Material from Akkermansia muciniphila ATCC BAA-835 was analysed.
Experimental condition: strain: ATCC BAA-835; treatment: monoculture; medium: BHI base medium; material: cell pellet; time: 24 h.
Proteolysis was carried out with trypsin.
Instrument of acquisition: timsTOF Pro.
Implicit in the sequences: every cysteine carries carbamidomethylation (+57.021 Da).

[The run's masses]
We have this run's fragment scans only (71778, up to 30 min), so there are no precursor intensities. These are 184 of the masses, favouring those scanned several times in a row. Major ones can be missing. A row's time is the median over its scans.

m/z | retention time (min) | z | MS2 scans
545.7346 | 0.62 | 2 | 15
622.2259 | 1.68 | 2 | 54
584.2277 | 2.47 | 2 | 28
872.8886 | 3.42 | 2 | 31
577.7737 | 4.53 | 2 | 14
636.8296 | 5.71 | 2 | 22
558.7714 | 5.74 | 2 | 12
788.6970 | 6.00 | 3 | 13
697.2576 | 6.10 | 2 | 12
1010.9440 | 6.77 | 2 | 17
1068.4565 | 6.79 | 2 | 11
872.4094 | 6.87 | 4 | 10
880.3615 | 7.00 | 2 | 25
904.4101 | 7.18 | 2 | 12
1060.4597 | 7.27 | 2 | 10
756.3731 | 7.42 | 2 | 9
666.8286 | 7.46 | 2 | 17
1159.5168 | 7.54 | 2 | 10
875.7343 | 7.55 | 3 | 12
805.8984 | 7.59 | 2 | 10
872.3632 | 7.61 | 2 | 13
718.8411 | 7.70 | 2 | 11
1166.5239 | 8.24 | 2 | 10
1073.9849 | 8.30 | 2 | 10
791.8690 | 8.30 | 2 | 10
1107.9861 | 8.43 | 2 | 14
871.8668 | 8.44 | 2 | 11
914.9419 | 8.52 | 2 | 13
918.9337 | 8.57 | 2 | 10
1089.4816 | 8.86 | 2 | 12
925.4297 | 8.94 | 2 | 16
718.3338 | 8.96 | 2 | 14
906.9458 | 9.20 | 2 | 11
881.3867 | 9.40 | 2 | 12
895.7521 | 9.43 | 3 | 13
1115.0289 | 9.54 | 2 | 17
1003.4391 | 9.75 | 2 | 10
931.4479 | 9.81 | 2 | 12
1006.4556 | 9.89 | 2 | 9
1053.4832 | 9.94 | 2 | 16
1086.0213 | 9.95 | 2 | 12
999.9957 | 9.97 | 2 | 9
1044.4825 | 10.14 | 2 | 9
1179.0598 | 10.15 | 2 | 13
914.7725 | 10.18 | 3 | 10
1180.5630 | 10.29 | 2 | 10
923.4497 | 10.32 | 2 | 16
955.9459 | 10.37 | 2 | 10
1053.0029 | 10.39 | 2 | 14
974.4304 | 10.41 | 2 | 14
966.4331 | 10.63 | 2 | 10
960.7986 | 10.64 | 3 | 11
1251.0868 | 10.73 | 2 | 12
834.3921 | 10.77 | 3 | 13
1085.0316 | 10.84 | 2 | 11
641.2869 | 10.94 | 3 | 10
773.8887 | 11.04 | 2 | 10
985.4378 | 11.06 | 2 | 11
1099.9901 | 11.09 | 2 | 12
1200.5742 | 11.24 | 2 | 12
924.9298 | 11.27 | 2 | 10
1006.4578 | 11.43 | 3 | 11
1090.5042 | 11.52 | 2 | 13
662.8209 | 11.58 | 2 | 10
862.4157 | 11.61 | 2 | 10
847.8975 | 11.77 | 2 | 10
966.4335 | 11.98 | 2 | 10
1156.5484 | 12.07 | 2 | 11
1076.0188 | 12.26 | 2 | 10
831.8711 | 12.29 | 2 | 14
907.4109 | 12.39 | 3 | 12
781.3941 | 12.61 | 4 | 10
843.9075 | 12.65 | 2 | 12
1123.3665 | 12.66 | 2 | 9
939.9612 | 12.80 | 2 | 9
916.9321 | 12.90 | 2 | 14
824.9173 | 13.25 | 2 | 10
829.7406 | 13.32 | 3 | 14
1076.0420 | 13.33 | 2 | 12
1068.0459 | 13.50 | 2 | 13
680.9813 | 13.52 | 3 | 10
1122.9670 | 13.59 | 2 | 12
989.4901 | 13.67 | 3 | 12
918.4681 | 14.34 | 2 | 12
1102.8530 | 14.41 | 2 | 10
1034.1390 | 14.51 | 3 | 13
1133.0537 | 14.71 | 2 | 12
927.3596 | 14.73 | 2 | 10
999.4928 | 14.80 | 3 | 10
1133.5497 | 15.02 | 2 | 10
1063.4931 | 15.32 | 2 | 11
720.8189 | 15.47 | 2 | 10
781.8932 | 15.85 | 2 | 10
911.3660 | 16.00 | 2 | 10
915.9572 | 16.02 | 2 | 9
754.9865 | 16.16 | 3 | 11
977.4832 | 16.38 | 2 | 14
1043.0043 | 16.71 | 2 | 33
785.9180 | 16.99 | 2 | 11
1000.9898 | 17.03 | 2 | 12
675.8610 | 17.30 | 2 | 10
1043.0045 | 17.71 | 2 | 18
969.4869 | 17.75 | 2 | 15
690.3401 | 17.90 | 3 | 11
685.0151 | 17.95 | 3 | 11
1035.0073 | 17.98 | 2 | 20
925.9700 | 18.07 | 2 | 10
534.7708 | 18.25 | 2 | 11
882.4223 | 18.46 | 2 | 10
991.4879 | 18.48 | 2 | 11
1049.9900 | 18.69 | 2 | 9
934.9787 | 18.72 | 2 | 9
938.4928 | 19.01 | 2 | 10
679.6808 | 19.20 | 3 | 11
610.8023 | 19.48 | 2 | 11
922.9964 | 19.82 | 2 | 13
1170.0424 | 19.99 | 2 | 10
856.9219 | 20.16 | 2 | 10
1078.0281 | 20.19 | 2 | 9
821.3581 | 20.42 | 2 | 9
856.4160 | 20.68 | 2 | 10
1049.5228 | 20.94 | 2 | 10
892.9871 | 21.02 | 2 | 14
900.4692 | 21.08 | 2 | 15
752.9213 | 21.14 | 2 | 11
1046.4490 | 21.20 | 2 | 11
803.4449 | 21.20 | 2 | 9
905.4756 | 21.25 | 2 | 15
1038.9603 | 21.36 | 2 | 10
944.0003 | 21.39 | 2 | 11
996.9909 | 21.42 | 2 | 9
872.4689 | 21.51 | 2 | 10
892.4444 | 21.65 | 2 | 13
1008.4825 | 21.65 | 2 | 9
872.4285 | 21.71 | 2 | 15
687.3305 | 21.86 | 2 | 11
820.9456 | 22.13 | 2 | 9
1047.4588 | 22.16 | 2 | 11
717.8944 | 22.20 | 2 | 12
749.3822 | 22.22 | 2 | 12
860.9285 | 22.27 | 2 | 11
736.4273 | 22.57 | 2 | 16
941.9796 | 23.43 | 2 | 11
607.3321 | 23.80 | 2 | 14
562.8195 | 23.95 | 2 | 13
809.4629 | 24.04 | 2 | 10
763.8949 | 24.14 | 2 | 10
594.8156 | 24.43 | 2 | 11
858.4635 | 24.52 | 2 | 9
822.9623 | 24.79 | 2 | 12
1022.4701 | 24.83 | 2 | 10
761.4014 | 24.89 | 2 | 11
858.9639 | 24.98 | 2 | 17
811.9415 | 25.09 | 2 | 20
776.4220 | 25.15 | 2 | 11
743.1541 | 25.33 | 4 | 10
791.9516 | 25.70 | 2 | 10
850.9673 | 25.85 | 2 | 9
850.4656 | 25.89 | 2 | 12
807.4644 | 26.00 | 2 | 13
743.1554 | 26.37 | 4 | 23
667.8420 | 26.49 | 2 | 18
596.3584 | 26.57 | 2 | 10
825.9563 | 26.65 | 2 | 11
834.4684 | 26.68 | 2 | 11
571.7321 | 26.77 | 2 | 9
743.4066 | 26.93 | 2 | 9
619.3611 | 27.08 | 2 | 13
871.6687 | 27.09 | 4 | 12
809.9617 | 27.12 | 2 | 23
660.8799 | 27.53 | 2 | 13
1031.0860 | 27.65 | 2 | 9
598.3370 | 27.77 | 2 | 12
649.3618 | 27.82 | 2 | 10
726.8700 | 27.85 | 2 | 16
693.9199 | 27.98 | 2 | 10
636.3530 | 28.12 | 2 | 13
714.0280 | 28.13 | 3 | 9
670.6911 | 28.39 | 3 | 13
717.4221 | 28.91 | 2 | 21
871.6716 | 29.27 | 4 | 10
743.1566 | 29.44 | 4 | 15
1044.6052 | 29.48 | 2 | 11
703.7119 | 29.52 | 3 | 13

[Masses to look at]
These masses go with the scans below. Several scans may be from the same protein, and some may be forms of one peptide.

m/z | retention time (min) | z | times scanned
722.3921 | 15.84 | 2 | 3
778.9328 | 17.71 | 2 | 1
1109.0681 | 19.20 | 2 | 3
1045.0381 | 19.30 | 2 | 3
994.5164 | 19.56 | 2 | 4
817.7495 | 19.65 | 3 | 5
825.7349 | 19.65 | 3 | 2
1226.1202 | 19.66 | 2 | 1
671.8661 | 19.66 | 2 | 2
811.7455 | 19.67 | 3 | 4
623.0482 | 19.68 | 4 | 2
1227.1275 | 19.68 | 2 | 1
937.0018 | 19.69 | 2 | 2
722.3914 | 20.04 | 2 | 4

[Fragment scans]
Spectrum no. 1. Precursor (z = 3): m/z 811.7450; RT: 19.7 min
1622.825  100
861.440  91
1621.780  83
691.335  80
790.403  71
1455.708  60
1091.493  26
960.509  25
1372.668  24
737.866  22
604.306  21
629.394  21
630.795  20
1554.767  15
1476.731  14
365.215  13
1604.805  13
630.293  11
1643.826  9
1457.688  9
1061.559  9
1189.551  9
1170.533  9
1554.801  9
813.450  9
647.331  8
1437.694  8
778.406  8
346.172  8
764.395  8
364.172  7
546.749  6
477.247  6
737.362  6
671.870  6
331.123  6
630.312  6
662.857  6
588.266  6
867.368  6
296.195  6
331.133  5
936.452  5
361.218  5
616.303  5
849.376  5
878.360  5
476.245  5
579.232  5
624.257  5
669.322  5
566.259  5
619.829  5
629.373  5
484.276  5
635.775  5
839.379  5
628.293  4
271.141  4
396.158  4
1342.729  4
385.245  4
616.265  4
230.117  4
Fragment ions: {"361.218": "y3 +VSR", "476.245": "y4 +D", "604.306": "y5 +Q", "691.335": "y6 +S", "346.172": "y6++", "790.403": "y7 +V", "861.440": "y8 +A", "960.509": "y9 +V", "1061.559": "y10 +T", "1342.729": "y13 +PAL", "671.870": "y13++", "1091.493": "b11", "1372.668": "b14 +PAL", "1643.826": "b17 +TVA", "230.117": "y4-NH3++", "662.857": "y13-H2O++", "878.360": "b9-NH3", "1170.533": "b12-H2O", "1455.708": "b15-H2O", "1554.767": "b16-H2O", "331.123": "SQD internal", "365.215": "IT(-h2o)PA internal", "385.245": "ALTV internal"}
Top hit: AYQTDGGTTIT(-h2o)PALTVAVSQDVSR
Match confidence: 0.15
Lower-ranked matches: AYQTDGGT(-h2o)TITPALTVAVSQDVSR 0.10; AYQTDGGTT(-h2o)ITPALTVAVSQDVSR 0.10
Protein: Outer membrane autotransporter barrel domain protein (Amuc_0687, B2UPY9), if the peptide is right

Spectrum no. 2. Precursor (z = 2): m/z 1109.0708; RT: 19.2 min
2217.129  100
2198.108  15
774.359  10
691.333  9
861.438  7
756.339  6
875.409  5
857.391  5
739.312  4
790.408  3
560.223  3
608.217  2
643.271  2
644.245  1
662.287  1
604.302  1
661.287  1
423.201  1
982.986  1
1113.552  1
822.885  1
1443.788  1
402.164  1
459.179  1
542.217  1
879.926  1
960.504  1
Fragment ions: {"604.302": "y5", "691.333": "y6 +S", "790.408": "y7 +V", "861.438": "y8 +A", "960.504": "y9 +V", "1443.788": "y14", "402.164": "b4", "459.179": "b5 +G", "560.223": "b6 +T", "661.287": "b7 +T", "774.359": "b8 +I", "875.409": "b9 +T", "542.217": "b6-H2O", "643.271": "b7-H2O", "644.245": "b7-NH3", "756.339": "b8-H2O", "857.391": "b9-H2O", "2217.129": "precursor"}
Top hit: QTDGGTTITPALTVAVSQDVSR
Match confidence: 0.99
Lower-ranked matches: none in contention
Protein: Outer membrane autotransporter barrel domain protein (Amuc_0687, B2UPY9)

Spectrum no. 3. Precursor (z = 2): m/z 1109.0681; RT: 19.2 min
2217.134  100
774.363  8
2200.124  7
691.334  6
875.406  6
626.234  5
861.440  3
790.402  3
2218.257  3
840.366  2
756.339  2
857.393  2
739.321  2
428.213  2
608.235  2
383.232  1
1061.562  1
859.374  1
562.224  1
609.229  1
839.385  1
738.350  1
Same precursor as scan 2 and at about the same time. Recurring here: that scan's b8, b9, y6, y7 and y8.
Fragment ions: {"691.334": "y6", "790.402": "y7 +V", "861.440": "y8 +A", "1061.562": "y10 +TV", "774.363": "b8", "875.406": "b9 +T", "857.393": "b9-H2O", "2217.134": "precursor"}
Top hit: QTDGGTTITPALTVAVSQDVSR
Match confidence: 0.90
Lower-ranked matches: none in contention
Protein: Outer membrane autotransporter barrel domain protein (Amuc_0687, B2UPY9)

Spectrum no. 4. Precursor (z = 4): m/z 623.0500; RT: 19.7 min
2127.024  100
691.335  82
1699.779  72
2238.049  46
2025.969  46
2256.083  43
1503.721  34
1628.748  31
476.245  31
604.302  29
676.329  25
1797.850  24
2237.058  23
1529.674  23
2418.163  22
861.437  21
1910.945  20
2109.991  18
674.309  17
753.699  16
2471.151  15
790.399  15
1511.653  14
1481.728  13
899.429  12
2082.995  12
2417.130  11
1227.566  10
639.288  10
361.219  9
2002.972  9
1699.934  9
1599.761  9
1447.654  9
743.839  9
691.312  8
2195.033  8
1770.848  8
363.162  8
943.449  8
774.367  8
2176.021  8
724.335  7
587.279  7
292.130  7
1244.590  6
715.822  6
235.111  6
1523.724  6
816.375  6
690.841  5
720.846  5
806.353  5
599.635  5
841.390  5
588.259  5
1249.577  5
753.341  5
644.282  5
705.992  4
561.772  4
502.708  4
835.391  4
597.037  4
Fragment ions: nothing assigned
Top hit: no peptide assigned

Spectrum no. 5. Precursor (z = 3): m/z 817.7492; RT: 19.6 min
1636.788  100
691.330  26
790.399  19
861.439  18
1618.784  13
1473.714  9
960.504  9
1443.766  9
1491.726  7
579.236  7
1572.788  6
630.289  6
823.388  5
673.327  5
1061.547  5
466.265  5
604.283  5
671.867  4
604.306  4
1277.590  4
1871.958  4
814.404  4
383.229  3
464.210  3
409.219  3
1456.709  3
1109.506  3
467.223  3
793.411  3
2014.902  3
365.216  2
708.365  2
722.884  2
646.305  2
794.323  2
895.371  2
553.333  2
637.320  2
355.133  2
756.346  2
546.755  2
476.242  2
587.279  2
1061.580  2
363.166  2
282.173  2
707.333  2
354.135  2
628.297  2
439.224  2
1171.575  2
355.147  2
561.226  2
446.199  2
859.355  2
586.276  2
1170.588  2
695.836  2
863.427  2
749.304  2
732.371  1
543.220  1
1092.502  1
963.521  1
Against scan 2, the neutral mass is about 234.10 Da heavier. The peaks in common include that scan's y5, y6, y7, y8, y9 and y14. Moved by the same mass: that scan's b6 to 794.323 (b8 here), b7 to 895.371 (b9 here), b9 to 1109.506 (b11 here).
Fragment ions: {"476.242": "y4", "604.306": "y5 +Q", "691.330": "y6 +S", "790.399": "y7 +V", "861.439": "y8 +A", "960.504": "y9 +V", "1061.547": "y10 +T", "671.867": "y13++ +PAL", "1443.766": "y14 +T", "363.166": "b3 +AYQ", "464.210": "b4 +T", "579.236": "b5 +D", "794.323": "b8 +GGT", "895.371": "b9 +T", "1109.506": "b11 +IT", "1277.590": "b13 +PA", "1491.726": "b15 +LT", "587.279": "y5-NH3", "673.327": "y6-H2O", "446.199": "b4-H2O", "561.226": "b5-H2O", "1473.714": "b15-H2O", "1572.788": "b16-H2O", "383.229": "ITPA internal", "553.333": "PALTVA internal"}
Top hit: AYQTDGGTTITPALTVAVSQDVSR
Match confidence: 0.99
Lower-ranked matches: none in contention
Protein: Outer membrane autotransporter barrel domain protein (Amuc_0687, B2UPY9)

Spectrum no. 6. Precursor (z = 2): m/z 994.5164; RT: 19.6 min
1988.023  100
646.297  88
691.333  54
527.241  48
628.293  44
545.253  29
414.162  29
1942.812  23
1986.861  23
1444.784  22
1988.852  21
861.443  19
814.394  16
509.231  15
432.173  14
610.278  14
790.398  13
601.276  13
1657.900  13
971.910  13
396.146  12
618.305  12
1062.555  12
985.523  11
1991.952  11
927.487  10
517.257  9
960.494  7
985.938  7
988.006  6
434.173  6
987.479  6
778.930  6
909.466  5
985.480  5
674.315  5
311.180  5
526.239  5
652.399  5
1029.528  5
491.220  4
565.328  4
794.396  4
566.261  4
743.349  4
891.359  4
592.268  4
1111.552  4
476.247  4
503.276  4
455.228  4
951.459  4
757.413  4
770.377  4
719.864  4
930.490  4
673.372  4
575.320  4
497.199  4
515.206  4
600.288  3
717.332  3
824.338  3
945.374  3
Compared with scan 3, the neutral mass is about 229.10 Da lighter. Recurring here: that scan's y6, y7 and y8. Moved by the same mass: scan 3's b8 to 545.253 (b6 here), b9 to 646.297 (b7 here).
Fragment ions: {"476.247": "y4", "691.333": "y6 +SQ", "790.398": "y7 +V", "861.443": "y8 +A", "960.494": "y9 +V", "778.930": "y15++", "1657.900": "y16 +T", "432.173": "b5", "545.253": "b6 +I", "646.297": "b7 +T", "743.349": "b8 +P", "814.394": "b9 +A", "927.487": "b10 +L", "674.315": "y6-NH3", "414.162": "b5-H2O", "527.241": "b6-H2O", "628.293": "b7-H2O", "909.466": "b10-H2O", "517.257": "a6", "618.305": "a7", "985.523": "precursor-H2O++", "1988.023": "precursor"}
Top hit: DGGTTITPALTVAVSQDVSR
Match confidence: 0.99
Lower-ranked matches: none in contention
Protein: Outer membrane autotransporter barrel domain protein (Amuc_0687, B2UPY9)

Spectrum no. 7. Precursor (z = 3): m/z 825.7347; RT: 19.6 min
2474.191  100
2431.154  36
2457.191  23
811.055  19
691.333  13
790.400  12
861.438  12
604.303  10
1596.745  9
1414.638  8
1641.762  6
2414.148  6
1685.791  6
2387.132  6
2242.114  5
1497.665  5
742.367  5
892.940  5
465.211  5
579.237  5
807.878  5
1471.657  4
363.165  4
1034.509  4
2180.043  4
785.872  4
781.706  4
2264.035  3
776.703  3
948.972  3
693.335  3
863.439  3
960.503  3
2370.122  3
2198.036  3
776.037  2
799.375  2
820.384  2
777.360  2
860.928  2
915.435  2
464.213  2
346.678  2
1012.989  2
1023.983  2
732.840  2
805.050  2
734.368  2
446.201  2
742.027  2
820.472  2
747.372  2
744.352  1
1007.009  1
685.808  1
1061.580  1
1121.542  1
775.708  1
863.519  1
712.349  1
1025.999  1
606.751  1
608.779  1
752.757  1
Fragment ions: nothing assigned
Top hit: unassigned

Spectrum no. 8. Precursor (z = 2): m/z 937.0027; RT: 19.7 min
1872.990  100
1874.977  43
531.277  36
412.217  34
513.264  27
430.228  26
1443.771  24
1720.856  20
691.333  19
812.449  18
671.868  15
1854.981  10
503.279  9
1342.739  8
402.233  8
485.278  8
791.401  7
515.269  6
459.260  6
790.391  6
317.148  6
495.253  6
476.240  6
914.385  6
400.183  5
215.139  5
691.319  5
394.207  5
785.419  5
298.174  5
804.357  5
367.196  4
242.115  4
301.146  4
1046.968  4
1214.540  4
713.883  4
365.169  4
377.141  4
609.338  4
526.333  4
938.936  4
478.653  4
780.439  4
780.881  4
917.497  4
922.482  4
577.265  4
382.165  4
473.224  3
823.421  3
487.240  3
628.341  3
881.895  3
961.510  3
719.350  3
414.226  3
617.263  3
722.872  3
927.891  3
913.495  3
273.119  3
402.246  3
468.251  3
Relative to scan 6, this peptide measures about 115.03 Da lighter. Recurring here: scan 6's y4, y6 and y7. Shifted by that mass: that scan's b5 to 317.148 (b4 here), b6 to 430.228 (b5 here), b7 to 531.277 (b6 here), b10 to 812.449 (b9 here).
Fragment ions: {"476.240": "y4", "691.333": "y6 +SQ", "790.391": "y7 +V", "1342.739": "y13", "671.868": "y13++", "1443.771": "y14 +T", "317.148": "b4", "430.228": "b5 +I", "531.277": "b6 +T", "628.341": "b7 +P", "812.449": "b9 +AL", "913.495": "b10 +T", "713.883": "y14-NH3++", "412.217": "b5-H2O", "513.264": "b6-H2O", "402.233": "a5", "503.279": "a6", "1872.990": "precursor"}
Top hit: GGTTITPALTVAVSQDVSR
Match confidence: 0.99
Lower-ranked matches: none in contention
Protein: Outer membrane autotransporter barrel domain protein (Amuc_0687, B2UPY9)

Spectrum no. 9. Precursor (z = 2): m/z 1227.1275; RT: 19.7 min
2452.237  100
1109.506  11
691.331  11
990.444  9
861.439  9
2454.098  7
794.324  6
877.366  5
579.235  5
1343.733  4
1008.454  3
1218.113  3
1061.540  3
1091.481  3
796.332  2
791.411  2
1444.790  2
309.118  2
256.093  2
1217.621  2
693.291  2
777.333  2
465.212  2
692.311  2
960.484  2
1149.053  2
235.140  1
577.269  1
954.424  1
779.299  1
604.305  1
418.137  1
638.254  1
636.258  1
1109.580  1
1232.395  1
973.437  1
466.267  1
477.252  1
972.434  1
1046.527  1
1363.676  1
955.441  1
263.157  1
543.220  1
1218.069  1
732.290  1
Fragment ions: {"604.305": "y5", "691.331": "y6 +S", "861.439": "y8 +AV", "1061.540": "y10 +TV", "579.235": "b5", "636.258": "b6 +G", "693.291": "b7 +G", "794.324": "b8 +T", "1008.454": "b10 +TI", "1109.506": "b11 +T", "877.366": "b9-H2O", "990.444": "b10-H2O", "1091.481": "b11-H2O"}
Top hit: AYQTDGGTTITPALTVAVSQDVSR as its M+2 isotope
Match confidence: 0.90
Lower-ranked matches: none in contention
Protein: Outer membrane autotransporter barrel domain protein (Amuc_0687, B2UPY9)

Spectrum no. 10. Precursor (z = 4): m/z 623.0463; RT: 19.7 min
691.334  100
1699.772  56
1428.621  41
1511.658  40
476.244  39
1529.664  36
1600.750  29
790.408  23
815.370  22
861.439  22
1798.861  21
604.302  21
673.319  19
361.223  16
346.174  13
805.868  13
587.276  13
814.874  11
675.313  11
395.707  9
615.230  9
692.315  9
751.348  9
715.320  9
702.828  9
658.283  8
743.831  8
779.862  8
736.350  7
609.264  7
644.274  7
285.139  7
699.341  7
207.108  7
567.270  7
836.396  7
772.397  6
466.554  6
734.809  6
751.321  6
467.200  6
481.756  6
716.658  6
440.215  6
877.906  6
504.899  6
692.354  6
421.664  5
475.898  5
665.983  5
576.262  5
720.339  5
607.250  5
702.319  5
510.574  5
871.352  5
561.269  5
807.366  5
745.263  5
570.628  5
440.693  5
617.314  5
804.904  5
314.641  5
Fragment ions: {"361.223": "y3 +VSR", "476.244": "y4 +D", "604.302": "y5 +Q", "691.334": "y6 +S", "346.174": "y6++", "790.408": "y7 +V", "395.707": "y7++", "861.439": "y8 +A", "1428.621": "b14", "1529.664": "b15 +T", "1699.772": "b17 +VA", "1798.861": "b18 +V", "587.276": "y5-NH3", "673.319": "y6-H2O", "772.397": "y7-H2O", "1511.658": "b15-H2O"}
Top hit: AYQTDGGTTITPALTVAVSQDVSR and a calcium ion in place of two protons (+37.947 Da), position not fixed by the fragments
Match confidence: 0.40
Lower-ranked matches: none in contention
Protein: Outer membrane autotransporter barrel domain protein (Amuc_0687, B2UPY9), if the peptide is right

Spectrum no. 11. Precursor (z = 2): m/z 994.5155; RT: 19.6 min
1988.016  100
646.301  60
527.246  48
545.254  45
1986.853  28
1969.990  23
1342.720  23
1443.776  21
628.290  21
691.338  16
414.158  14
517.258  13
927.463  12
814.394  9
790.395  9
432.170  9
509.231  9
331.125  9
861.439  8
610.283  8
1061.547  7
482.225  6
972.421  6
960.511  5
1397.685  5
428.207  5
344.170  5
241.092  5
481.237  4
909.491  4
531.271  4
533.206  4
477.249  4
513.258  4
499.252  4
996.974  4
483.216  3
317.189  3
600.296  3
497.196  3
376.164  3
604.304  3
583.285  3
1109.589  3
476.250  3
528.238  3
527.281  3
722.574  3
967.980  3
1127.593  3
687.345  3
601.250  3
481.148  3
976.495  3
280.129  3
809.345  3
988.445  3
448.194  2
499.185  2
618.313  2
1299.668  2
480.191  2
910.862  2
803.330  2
The same precursor as scan 6 and at about the same time. Recurring here: that scan's b6, b7, b9, y4, y6, y7, y8 and y9.
Fragment ions: {"476.250": "y4", "604.304": "y5 +Q", "691.338": "y6 +S", "790.395": "y7 +V", "861.439": "y8 +A", "960.511": "y9 +V", "1061.547": "y10 +T", "1342.720": "y13 +PAL", "1443.776": "y14 +T", "331.125": "b4", "432.170": "b5 +T", "545.254": "b6 +I", "646.301": "b7 +T", "814.394": "b9 +PA", "927.463": "b10 +L", "1127.593": "b12 +TV", "414.158": "b5-H2O", "527.246": "b6-H2O", "628.290": "b7-H2O", "1109.589": "b12-H2O", "517.258": "a6", "1988.016": "precursor"}
Top hit: DGGTTITPALTVAVSQDVSR
Match confidence: 0.99
Lower-ranked matches: none in contention
Protein: Outer membrane autotransporter barrel domain protein (Amuc_0687, B2UPY9)

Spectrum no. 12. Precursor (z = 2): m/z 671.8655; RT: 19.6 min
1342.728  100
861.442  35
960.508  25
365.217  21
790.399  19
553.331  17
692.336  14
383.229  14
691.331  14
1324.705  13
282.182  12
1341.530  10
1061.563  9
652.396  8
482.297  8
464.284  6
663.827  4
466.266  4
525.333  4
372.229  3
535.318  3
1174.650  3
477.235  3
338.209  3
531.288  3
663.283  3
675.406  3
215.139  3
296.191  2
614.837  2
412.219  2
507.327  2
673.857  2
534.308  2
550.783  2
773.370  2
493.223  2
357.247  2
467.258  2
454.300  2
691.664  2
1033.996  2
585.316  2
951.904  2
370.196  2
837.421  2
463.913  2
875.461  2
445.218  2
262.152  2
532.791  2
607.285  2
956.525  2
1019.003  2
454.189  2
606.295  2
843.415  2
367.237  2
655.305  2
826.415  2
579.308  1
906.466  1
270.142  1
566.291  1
Compared with scan 8, the neutral mass is about 530.27 Da lighter. The peaks in common include scan 8's y6 and y7. Moved by the same mass: scan 8's b9 to 282.182 (b3 here), b10 to 383.229 (b4 here).
Fragment ions: {"262.152": "y2 +SR", "691.331": "y6", "790.399": "y7 +V", "861.442": "y8 +A", "960.508": "y9 +V", "1061.563": "y10 +T", "531.288": "y10++", "1174.650": "y11 +L", "282.182": "b3 +PAL", "383.229": "b4 +T", "482.297": "b5 +V", "553.331": "b6 +A", "652.396": "b7 +V", "773.370": "y7-NH3", "843.415": "y8-H2O", "579.308": "y11-NH3++", "614.837": "y12-NH3++", "365.217": "b4-H2O", "464.284": "b5-H2O", "535.318": "b6-H2O", "454.300": "a5", "1342.728": "precursor", "215.139": "LT internal"}
Top hit: PALTVAVSQDVSR
Match confidence: 0.99
Lower-ranked matches: none in contention
Protein: Outer membrane autotransporter barrel domain protein (Amuc_0687, B2UPY9)

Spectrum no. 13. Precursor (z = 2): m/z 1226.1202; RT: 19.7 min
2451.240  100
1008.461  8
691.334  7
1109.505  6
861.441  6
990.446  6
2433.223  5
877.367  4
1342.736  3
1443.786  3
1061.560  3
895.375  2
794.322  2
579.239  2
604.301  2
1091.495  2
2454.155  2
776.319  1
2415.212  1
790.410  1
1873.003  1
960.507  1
Same neutral mass as scan 5, in a different charge state and at about the same time. The peaks in common include that scan's b11, y5, y6, y7, y8, y9, y10 and y14.
Fragment ions: {"604.301": "y5", "691.334": "y6 +S", "790.410": "y7 +V", "861.441": "y8 +A", "960.507": "y9 +V", "1061.560": "y10 +T", "1342.736": "y13 +PAL", "1443.786": "y14 +T", "1873.003": "y19", "579.239": "b5", "794.322": "b8 +GGT", "895.375": "b9 +T", "1008.461": "b10 +I", "1109.505": "b11 +T", "776.319": "b8-H2O", "877.367": "b9-H2O", "990.446": "b10-H2O", "1091.495": "b11-H2O", "2451.240": "precursor"}
Top hit: AYQTDGGTTITPALTVAVSQDVSR
Match confidence: 0.90
Lower-ranked matches: none in contention
Protein: Outer membrane autotransporter barrel domain protein (Amuc_0687, B2UPY9)

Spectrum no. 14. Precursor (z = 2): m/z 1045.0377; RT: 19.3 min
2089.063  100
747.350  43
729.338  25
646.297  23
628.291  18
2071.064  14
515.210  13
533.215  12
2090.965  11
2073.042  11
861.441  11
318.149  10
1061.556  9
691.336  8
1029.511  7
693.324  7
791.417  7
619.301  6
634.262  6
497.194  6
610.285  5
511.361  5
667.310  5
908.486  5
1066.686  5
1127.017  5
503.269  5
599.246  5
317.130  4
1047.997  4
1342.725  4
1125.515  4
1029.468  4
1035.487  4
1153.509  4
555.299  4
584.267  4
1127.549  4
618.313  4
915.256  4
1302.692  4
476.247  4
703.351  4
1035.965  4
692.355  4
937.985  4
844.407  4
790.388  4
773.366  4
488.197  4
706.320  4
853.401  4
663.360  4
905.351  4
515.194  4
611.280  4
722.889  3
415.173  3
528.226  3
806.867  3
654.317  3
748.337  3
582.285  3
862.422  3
Compared with scan 6, the neutral mass is about 101.04 Da heavier. The peaks in common include that scan's y4, y6 and y8. Shifted by that mass: scan 6's b5 to 533.215 (b6 here), b6 to 646.297 (b7 here), b7 to 747.350 (b8 here), b8 to 844.407 (b9 here), y9 to 1061.556 (y10 here).
Fragment ions: {"476.247": "y4", "691.336": "y6 +SQ", "861.441": "y8 +AV", "1061.556": "y10 +TV", "1342.725": "y13 +PAL", "908.486": "y18++", "533.215": "b6", "646.297": "b7 +I", "747.350": "b8 +T", "844.407": "b9 +P", "773.366": "y7-NH3", "663.360": "y13-NH3++", "515.210": "b6-H2O", "628.291": "b7-H2O", "729.338": "b8-H2O", "2089.063": "precursor"}
Top hit: TDGGTTITPALTVAVSQDVSR
Match confidence: 0.90
Lower-ranked matches: none in contention
Protein: Outer membrane autotransporter barrel domain protein (Amuc_0687, B2UPY9)

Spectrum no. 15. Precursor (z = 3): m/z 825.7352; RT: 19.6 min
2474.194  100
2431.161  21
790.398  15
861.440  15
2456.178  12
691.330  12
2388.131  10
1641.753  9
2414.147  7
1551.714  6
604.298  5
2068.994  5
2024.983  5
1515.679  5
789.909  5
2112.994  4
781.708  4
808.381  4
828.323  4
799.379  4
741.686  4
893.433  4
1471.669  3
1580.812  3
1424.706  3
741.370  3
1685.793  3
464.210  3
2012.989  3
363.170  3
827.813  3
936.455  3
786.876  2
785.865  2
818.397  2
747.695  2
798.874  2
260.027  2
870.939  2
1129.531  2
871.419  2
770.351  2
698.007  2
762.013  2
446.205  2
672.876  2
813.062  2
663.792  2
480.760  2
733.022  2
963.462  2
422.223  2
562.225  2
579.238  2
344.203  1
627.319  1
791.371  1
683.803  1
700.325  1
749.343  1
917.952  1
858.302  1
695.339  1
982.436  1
Fragment ions: nothing assigned
Top hit: not identified

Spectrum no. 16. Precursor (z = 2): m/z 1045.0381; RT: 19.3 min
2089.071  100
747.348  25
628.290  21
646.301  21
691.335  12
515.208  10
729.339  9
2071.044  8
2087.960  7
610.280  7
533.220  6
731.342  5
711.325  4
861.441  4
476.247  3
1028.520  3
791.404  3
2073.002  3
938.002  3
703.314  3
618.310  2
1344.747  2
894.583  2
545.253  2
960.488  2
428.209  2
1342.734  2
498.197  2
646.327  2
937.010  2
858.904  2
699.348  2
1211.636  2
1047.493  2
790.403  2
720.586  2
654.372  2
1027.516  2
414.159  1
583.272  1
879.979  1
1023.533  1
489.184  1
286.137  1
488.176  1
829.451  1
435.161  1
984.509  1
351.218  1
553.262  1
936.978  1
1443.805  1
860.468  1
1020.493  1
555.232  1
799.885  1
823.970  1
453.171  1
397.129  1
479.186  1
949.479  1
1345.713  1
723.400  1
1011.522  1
The same precursor as scan 14 and at about the same time. Shared peaks include scan 14's b6, b7, b8, y4, y6, y8 and y13.
Fragment ions: {"476.247": "y4", "691.335": "y6 +SQ", "790.403": "y7 +V", "861.441": "y8 +A", "1342.734": "y13", "829.451": "y16++ +TIT", "879.979": "y17++ +T", "937.010": "y19++ +GG", "533.220": "b6", "646.301": "b7 +I", "747.348": "b8 +T", "1028.520": "b11 +PAL", "414.159": "b5-H2O", "515.208": "b6-H2O", "628.290": "b7-H2O", "729.339": "b8-H2O", "618.310": "a7", "2089.071": "precursor"}
Top hit: TDGGTTITPALTVAVSQDVSR
Match confidence: 0.99
Lower-ranked matches: none in contention
Protein: Outer membrane autotransporter barrel domain protein (Amuc_0687, B2UPY9)

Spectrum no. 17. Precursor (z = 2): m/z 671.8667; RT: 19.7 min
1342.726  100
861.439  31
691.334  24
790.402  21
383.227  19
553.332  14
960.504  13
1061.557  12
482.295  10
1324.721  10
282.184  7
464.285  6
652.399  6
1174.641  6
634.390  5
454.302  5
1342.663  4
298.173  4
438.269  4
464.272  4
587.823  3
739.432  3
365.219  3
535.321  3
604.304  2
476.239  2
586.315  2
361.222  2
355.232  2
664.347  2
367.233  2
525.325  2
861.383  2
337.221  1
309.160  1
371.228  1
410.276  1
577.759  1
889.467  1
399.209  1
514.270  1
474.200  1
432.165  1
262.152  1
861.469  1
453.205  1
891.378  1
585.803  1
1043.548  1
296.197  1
Same precursor as scan 12 and at about the same time. Recurring here: that scan's b7, y2, y6, y7, y8, y9, y10 and y11.
Fragment ions: {"262.152": "y2 +SR", "361.222": "y3 +V", "476.239": "y4 +D", "604.304": "y5 +Q", "691.334": "y6 +S", "790.402": "y7 +V", "861.439": "y8 +A", "960.504": "y9 +V", "1061.557": "y10 +T", "1174.641": "y11 +L", "587.823": "y11++", "282.184": "b3 +PAL", "383.227": "b4 +T", "482.295": "b5 +V", "553.332": "b6 +A", "652.399": "b7 +V", "739.432": "b8 +S", "1043.548": "y10-H2O", "365.219": "b4-H2O", "464.285": "b5-H2O", "535.321": "b6-H2O", "634.390": "b7-H2O", "355.232": "a4", "454.302": "a5", "1342.726": "precursor", "371.228": "TVAV internal"}
Top hit: PALTVAVSQDVSR
Match confidence: 0.99
Lower-ranked matches: none in contention
Protein: Outer membrane autotransporter barrel domain protein (Amuc_0687, B2UPY9)

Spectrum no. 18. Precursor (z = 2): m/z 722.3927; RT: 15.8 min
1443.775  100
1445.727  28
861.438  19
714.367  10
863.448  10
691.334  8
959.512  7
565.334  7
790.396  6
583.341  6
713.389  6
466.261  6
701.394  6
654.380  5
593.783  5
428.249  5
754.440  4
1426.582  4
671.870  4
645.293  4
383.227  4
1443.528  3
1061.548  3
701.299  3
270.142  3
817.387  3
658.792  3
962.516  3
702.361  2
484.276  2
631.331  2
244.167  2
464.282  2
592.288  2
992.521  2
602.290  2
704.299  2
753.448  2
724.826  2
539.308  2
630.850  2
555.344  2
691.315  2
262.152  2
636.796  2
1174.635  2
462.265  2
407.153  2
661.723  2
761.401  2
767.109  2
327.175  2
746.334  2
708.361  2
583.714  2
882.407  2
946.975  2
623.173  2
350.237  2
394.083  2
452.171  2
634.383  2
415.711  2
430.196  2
Against scan 17, this peptide measures about 101.05 Da heavier. Shared peaks include that scan's y2, y6, y7, y8, y10 and y11. Shifted by that mass: that scan's b3 to 383.227 (b4 here), b4 to 484.276 (b5 here), b5 to 583.341 (b6 here), b6 to 654.380 (b7 here), b7 to 753.448 (b8 here).
Fragment ions: {"262.152": "y2 +SR", "691.334": "y6", "790.396": "y7 +V", "861.438": "y8 +A", "1061.548": "y10 +TV", "1174.635": "y11 +L", "671.870": "y13++ +PA", "270.142": "b3 +TPA", "383.227": "b4 +L", "484.276": "b5 +T", "583.341": "b6 +V", "654.380": "b7 +A", "753.448": "b8 +V", "466.261": "b5-H2O", "565.334": "b6-H2O", "555.344": "a6", "713.389": "precursor-H2O++", "1443.775": "precursor"}
Top hit: TPALTVAVSQDVSR
Match confidence: 0.99
Lower-ranked matches: none in contention
Protein: Outer membrane autotransporter barrel domain protein (Amuc_0687, B2UPY9)

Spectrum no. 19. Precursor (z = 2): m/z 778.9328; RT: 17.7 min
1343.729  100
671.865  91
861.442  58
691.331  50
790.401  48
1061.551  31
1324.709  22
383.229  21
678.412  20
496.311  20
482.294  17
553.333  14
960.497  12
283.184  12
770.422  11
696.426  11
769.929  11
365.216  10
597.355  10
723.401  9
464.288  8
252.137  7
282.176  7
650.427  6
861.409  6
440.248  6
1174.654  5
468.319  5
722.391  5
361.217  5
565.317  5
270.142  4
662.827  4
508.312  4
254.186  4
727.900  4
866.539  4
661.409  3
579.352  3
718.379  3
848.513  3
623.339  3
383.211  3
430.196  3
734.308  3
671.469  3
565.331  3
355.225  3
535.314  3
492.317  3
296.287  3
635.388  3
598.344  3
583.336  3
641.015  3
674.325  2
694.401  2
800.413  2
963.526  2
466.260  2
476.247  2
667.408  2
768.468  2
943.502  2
Relative to scan 18, the neutral mass is about 113.08 Da heavier. Shared peaks include scan 18's y6, y7, y8, y10, y11 and y13++. Moved by the same mass: scan 18's b3 to 383.229 (b4 here), b4 to 496.311 (b5 here), b5 to 597.355 (b6 here), b6 to 696.426 (b7 here), b8 to 866.539 (b9 here).
Fragment ions: {"361.217": "y3 +VSR", "476.247": "y4 +D", "691.331": "y6 +SQ", "790.401": "y7 +V", "861.442": "y8 +A", "960.497": "y9 +V", "1061.551": "y10 +T", "1174.654": "y11 +L", "623.339": "y12++ +A", "671.865": "y13++ +P", "722.391": "y14++ +T", "383.229": "b4", "496.311": "b5 +L", "597.355": "b6 +T", "696.426": "b7 +V", "866.539": "b9 +AV", "1324.709": "y13-H2O", "365.216": "b4-H2O", "579.352": "b6-H2O", "678.412": "b7-H2O", "848.513": "b9-H2O", "468.319": "a5", "769.929": "precursor-H2O++", "770.422": "precursor-NH3++", "270.142": "TPA internal", "482.294": "PALTV internal", "553.333": "PALTVA internal"}
Top hit: ITPALTVAVSQDVSR
Match confidence: 0.99
Lower-ranked matches: none in contention
Protein: Outer membrane autotransporter barrel domain protein (Amuc_0687, B2UPY9)

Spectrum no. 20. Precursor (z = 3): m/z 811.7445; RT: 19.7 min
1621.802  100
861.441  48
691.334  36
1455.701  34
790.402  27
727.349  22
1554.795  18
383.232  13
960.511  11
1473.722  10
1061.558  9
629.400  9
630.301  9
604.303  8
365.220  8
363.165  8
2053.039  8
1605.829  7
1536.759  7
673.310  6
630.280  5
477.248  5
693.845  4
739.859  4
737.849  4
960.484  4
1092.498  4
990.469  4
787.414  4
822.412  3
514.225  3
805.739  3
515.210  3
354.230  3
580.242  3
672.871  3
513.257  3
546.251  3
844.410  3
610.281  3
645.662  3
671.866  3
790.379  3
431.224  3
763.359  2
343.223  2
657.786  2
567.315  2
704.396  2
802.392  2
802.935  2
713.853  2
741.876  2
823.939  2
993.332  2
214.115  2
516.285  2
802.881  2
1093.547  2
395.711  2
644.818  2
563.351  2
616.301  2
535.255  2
Fragment ions: {"604.303": "y5", "691.334": "y6 +S", "790.402": "y7 +V", "395.711": "y7++", "861.441": "y8 +A", "431.224": "y8++", "960.511": "y9 +V", "1061.558": "y10 +T", "671.866": "y13++ +PAL", "363.165": "b3 +AYQ", "1473.722": "b15", "844.410": "y8-NH3", "2053.039": "y21-H2O", "1455.701": "b15-H2O", "1554.795": "b16-H2O", "805.739": "precursor-H2O+++"}
Top hit: AYQTDGGT(-h2o)TITPALTVAVSQDVSR
Match confidence: 0.10
Lower-ranked matches: AYQTDGGTT(-h2o)ITPALTVAVSQDVSR 0.10; AYQTDGGTTIT(-h2o)PALTVAVSQDVSR 0.10; AYQT(-h2o)DGGTTITPALTVAVSQDVSR 0.10
Protein: Outer membrane autotransporter barrel domain protein (Amuc_0687, B2UPY9), if the peptide is right

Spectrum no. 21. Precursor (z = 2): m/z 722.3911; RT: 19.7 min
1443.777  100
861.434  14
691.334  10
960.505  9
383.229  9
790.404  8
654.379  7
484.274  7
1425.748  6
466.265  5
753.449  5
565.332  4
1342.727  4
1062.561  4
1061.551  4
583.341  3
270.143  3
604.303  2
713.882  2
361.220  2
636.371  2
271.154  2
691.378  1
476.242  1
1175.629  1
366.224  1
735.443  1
The same precursor as scan 18, but 4 min later. Recurring here: that scan's b5, b6, b7, b8, y6, y7, y8 and y10.
Fragment ions: {"361.220": "y3 +VSR", "476.242": "y4 +D", "604.303": "y5 +Q", "691.334": "y6 +S", "790.404": "y7 +V", "861.434": "y8 +A", "960.505": "y9 +V", "1061.551": "y10 +T", "1342.727": "y13 +PAL", "270.143": "b3 +TPA", "383.229": "b4 +L", "484.274": "b5 +T", "583.341": "b6 +V", "654.379": "b7 +A", "753.449": "b8 +V", "466.265": "b5-H2O", "565.332": "b6-H2O", "636.371": "b7-H2O", "735.443": "b8-H2O", "713.882": "precursor-NH3++", "1443.777": "precursor", "1062.561": "y10 iso1"}
Top hit: TPALTVAVSQDVSR
Match confidence: 0.99
Lower-ranked matches: none in contention
Protein: Outer membrane autotransporter barrel domain protein (Amuc_0687, B2UPY9)

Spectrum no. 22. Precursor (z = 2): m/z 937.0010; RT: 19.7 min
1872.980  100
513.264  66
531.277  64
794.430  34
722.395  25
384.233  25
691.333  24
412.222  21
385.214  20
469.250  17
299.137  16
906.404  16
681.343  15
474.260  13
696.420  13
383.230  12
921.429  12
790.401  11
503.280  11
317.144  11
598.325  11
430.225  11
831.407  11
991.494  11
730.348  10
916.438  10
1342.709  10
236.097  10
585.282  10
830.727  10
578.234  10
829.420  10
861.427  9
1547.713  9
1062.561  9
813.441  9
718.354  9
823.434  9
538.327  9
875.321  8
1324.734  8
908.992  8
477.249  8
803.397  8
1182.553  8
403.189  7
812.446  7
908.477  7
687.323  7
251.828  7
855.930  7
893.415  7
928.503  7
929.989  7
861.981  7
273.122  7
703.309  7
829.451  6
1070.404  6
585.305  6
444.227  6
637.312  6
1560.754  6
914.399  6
The same precursor as scan 8 and at about the same time. Recurring here: that scan's b4, b5, b6, b9, y6, y7 and y13.
Fragment ions: {"691.333": "y6", "790.401": "y7 +V", "861.427": "y8 +A", "1342.709": "y13", "722.395": "y14++ +T", "829.451": "y16++ +TI", "908.477": "y18++ +GT", "317.144": "b4", "430.225": "b5 +I", "531.277": "b6 +T", "812.446": "b9 +PAL", "1324.734": "y13-H2O", "299.137": "b4-H2O", "412.222": "b5-H2O", "513.264": "b6-H2O", "681.343": "b8-H2O", "794.430": "b9-H2O", "503.280": "a6", "928.503": "precursor-NH3++", "1872.980": "precursor"}
Top hit: GGTTITPALTVAVSQDVSR
Match confidence: 0.99
Lower-ranked matches: none in contention
Protein: Outer membrane autotransporter barrel domain protein (Amuc_0687, B2UPY9)

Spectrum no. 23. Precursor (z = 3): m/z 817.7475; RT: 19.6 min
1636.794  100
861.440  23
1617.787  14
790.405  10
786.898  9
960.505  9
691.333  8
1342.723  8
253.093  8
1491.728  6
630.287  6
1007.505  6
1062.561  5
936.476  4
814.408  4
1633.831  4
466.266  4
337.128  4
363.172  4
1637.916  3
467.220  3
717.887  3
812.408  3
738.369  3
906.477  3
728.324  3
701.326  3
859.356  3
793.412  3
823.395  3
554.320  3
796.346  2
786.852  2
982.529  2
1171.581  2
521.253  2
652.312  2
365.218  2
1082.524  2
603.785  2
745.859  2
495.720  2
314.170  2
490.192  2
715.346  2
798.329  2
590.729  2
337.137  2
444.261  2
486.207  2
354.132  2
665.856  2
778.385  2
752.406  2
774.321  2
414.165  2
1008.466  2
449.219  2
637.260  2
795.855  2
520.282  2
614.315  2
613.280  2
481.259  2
The same precursor as scan 5 and at about the same time. Recurring here: scan 5's b3, b15, y6, y7, y8 and y9.
Fragment ions: {"691.333": "y6", "790.405": "y7 +V", "861.440": "y8 +A", "960.505": "y9 +V", "1342.723": "y13", "363.172": "b3 +AYQ", "1008.466": "b10", "1491.728": "b15"}
Top hit: AYQTDGGTTITPALTVAVSQDVSR
Match confidence: 0.90
Lower-ranked matches: none in contention
Protein: Outer membrane autotransporter barrel domain protein (Amuc_0687, B2UPY9)

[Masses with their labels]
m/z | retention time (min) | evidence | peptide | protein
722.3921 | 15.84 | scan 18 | TPALTVAVSQDVSR | Outer membrane autotransporter barrel domain protein (B2UPY9)
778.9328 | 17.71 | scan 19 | ITPALTVAVSQDVSR | Outer membrane autotransporter barrel domain protein (B2UPY9)
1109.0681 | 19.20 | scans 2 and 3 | QTDGGTTITPALTVAVSQDVSR | Outer membrane autotransporter barrel domain protein (B2UPY9)
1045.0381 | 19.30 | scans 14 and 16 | TDGGTTITPALTVAVSQDVSR | Outer membrane autotransporter barrel domain protein (B2UPY9)
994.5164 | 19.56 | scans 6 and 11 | DGGTTITPALTVAVSQDVSR | Outer membrane autotransporter barrel domain protein (B2UPY9)
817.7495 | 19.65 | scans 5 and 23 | AYQTDGGTTITPALTVAVSQDVSR | Outer membrane autotransporter barrel domain protein (B2UPY9)
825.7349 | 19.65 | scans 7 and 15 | unlabelled | -
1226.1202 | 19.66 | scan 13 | AYQTDGGTTITPALTVAVSQDVSR | Outer membrane autotransporter barrel domain protein (B2UPY9)
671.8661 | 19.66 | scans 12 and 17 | PALTVAVSQDVSR | Outer membrane autotransporter barrel domain protein (B2UPY9)
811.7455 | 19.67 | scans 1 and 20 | AYQTDGGTTIT(-h2o)PALTVAVSQDVSR (only a guess) | Outer membrane autotransporter barrel domain protein (B2UPY9), if the peptide is right
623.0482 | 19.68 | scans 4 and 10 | AYQTDGGTTITPALTVAVSQDVSR and a calcium ion in place of two protons (+37.947 Da), position not fixed by the fragments (only a guess) | Outer membrane autotransporter barrel domain protein (B2UPY9), if the peptide is right
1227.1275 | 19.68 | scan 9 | AYQTDGGTTITPALTVAVSQDVSR as its M+2 isotope | Outer membrane autotransporter barrel domain protein (B2UPY9)
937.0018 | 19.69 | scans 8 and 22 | GGTTITPALTVAVSQDVSR | Outer membrane autotransporter barrel domain protein (B2UPY9)
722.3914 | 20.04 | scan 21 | TPALTVAVSQDVSR | Outer membrane autotransporter barrel domain protein (B2UPY9)

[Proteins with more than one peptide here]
- Scans 2, 3, 5, 6, 8, 9, 11, 12, 13, 14, 16, 17, 18, 19, 21, 22 and 23: 8 peptides of Outer membrane autotransporter barrel domain protein (Amuc_0687, B2UPY9). These scans cover residues 954-977 of its 1044 residues. Scans 1, 10 and 20 may belong here too.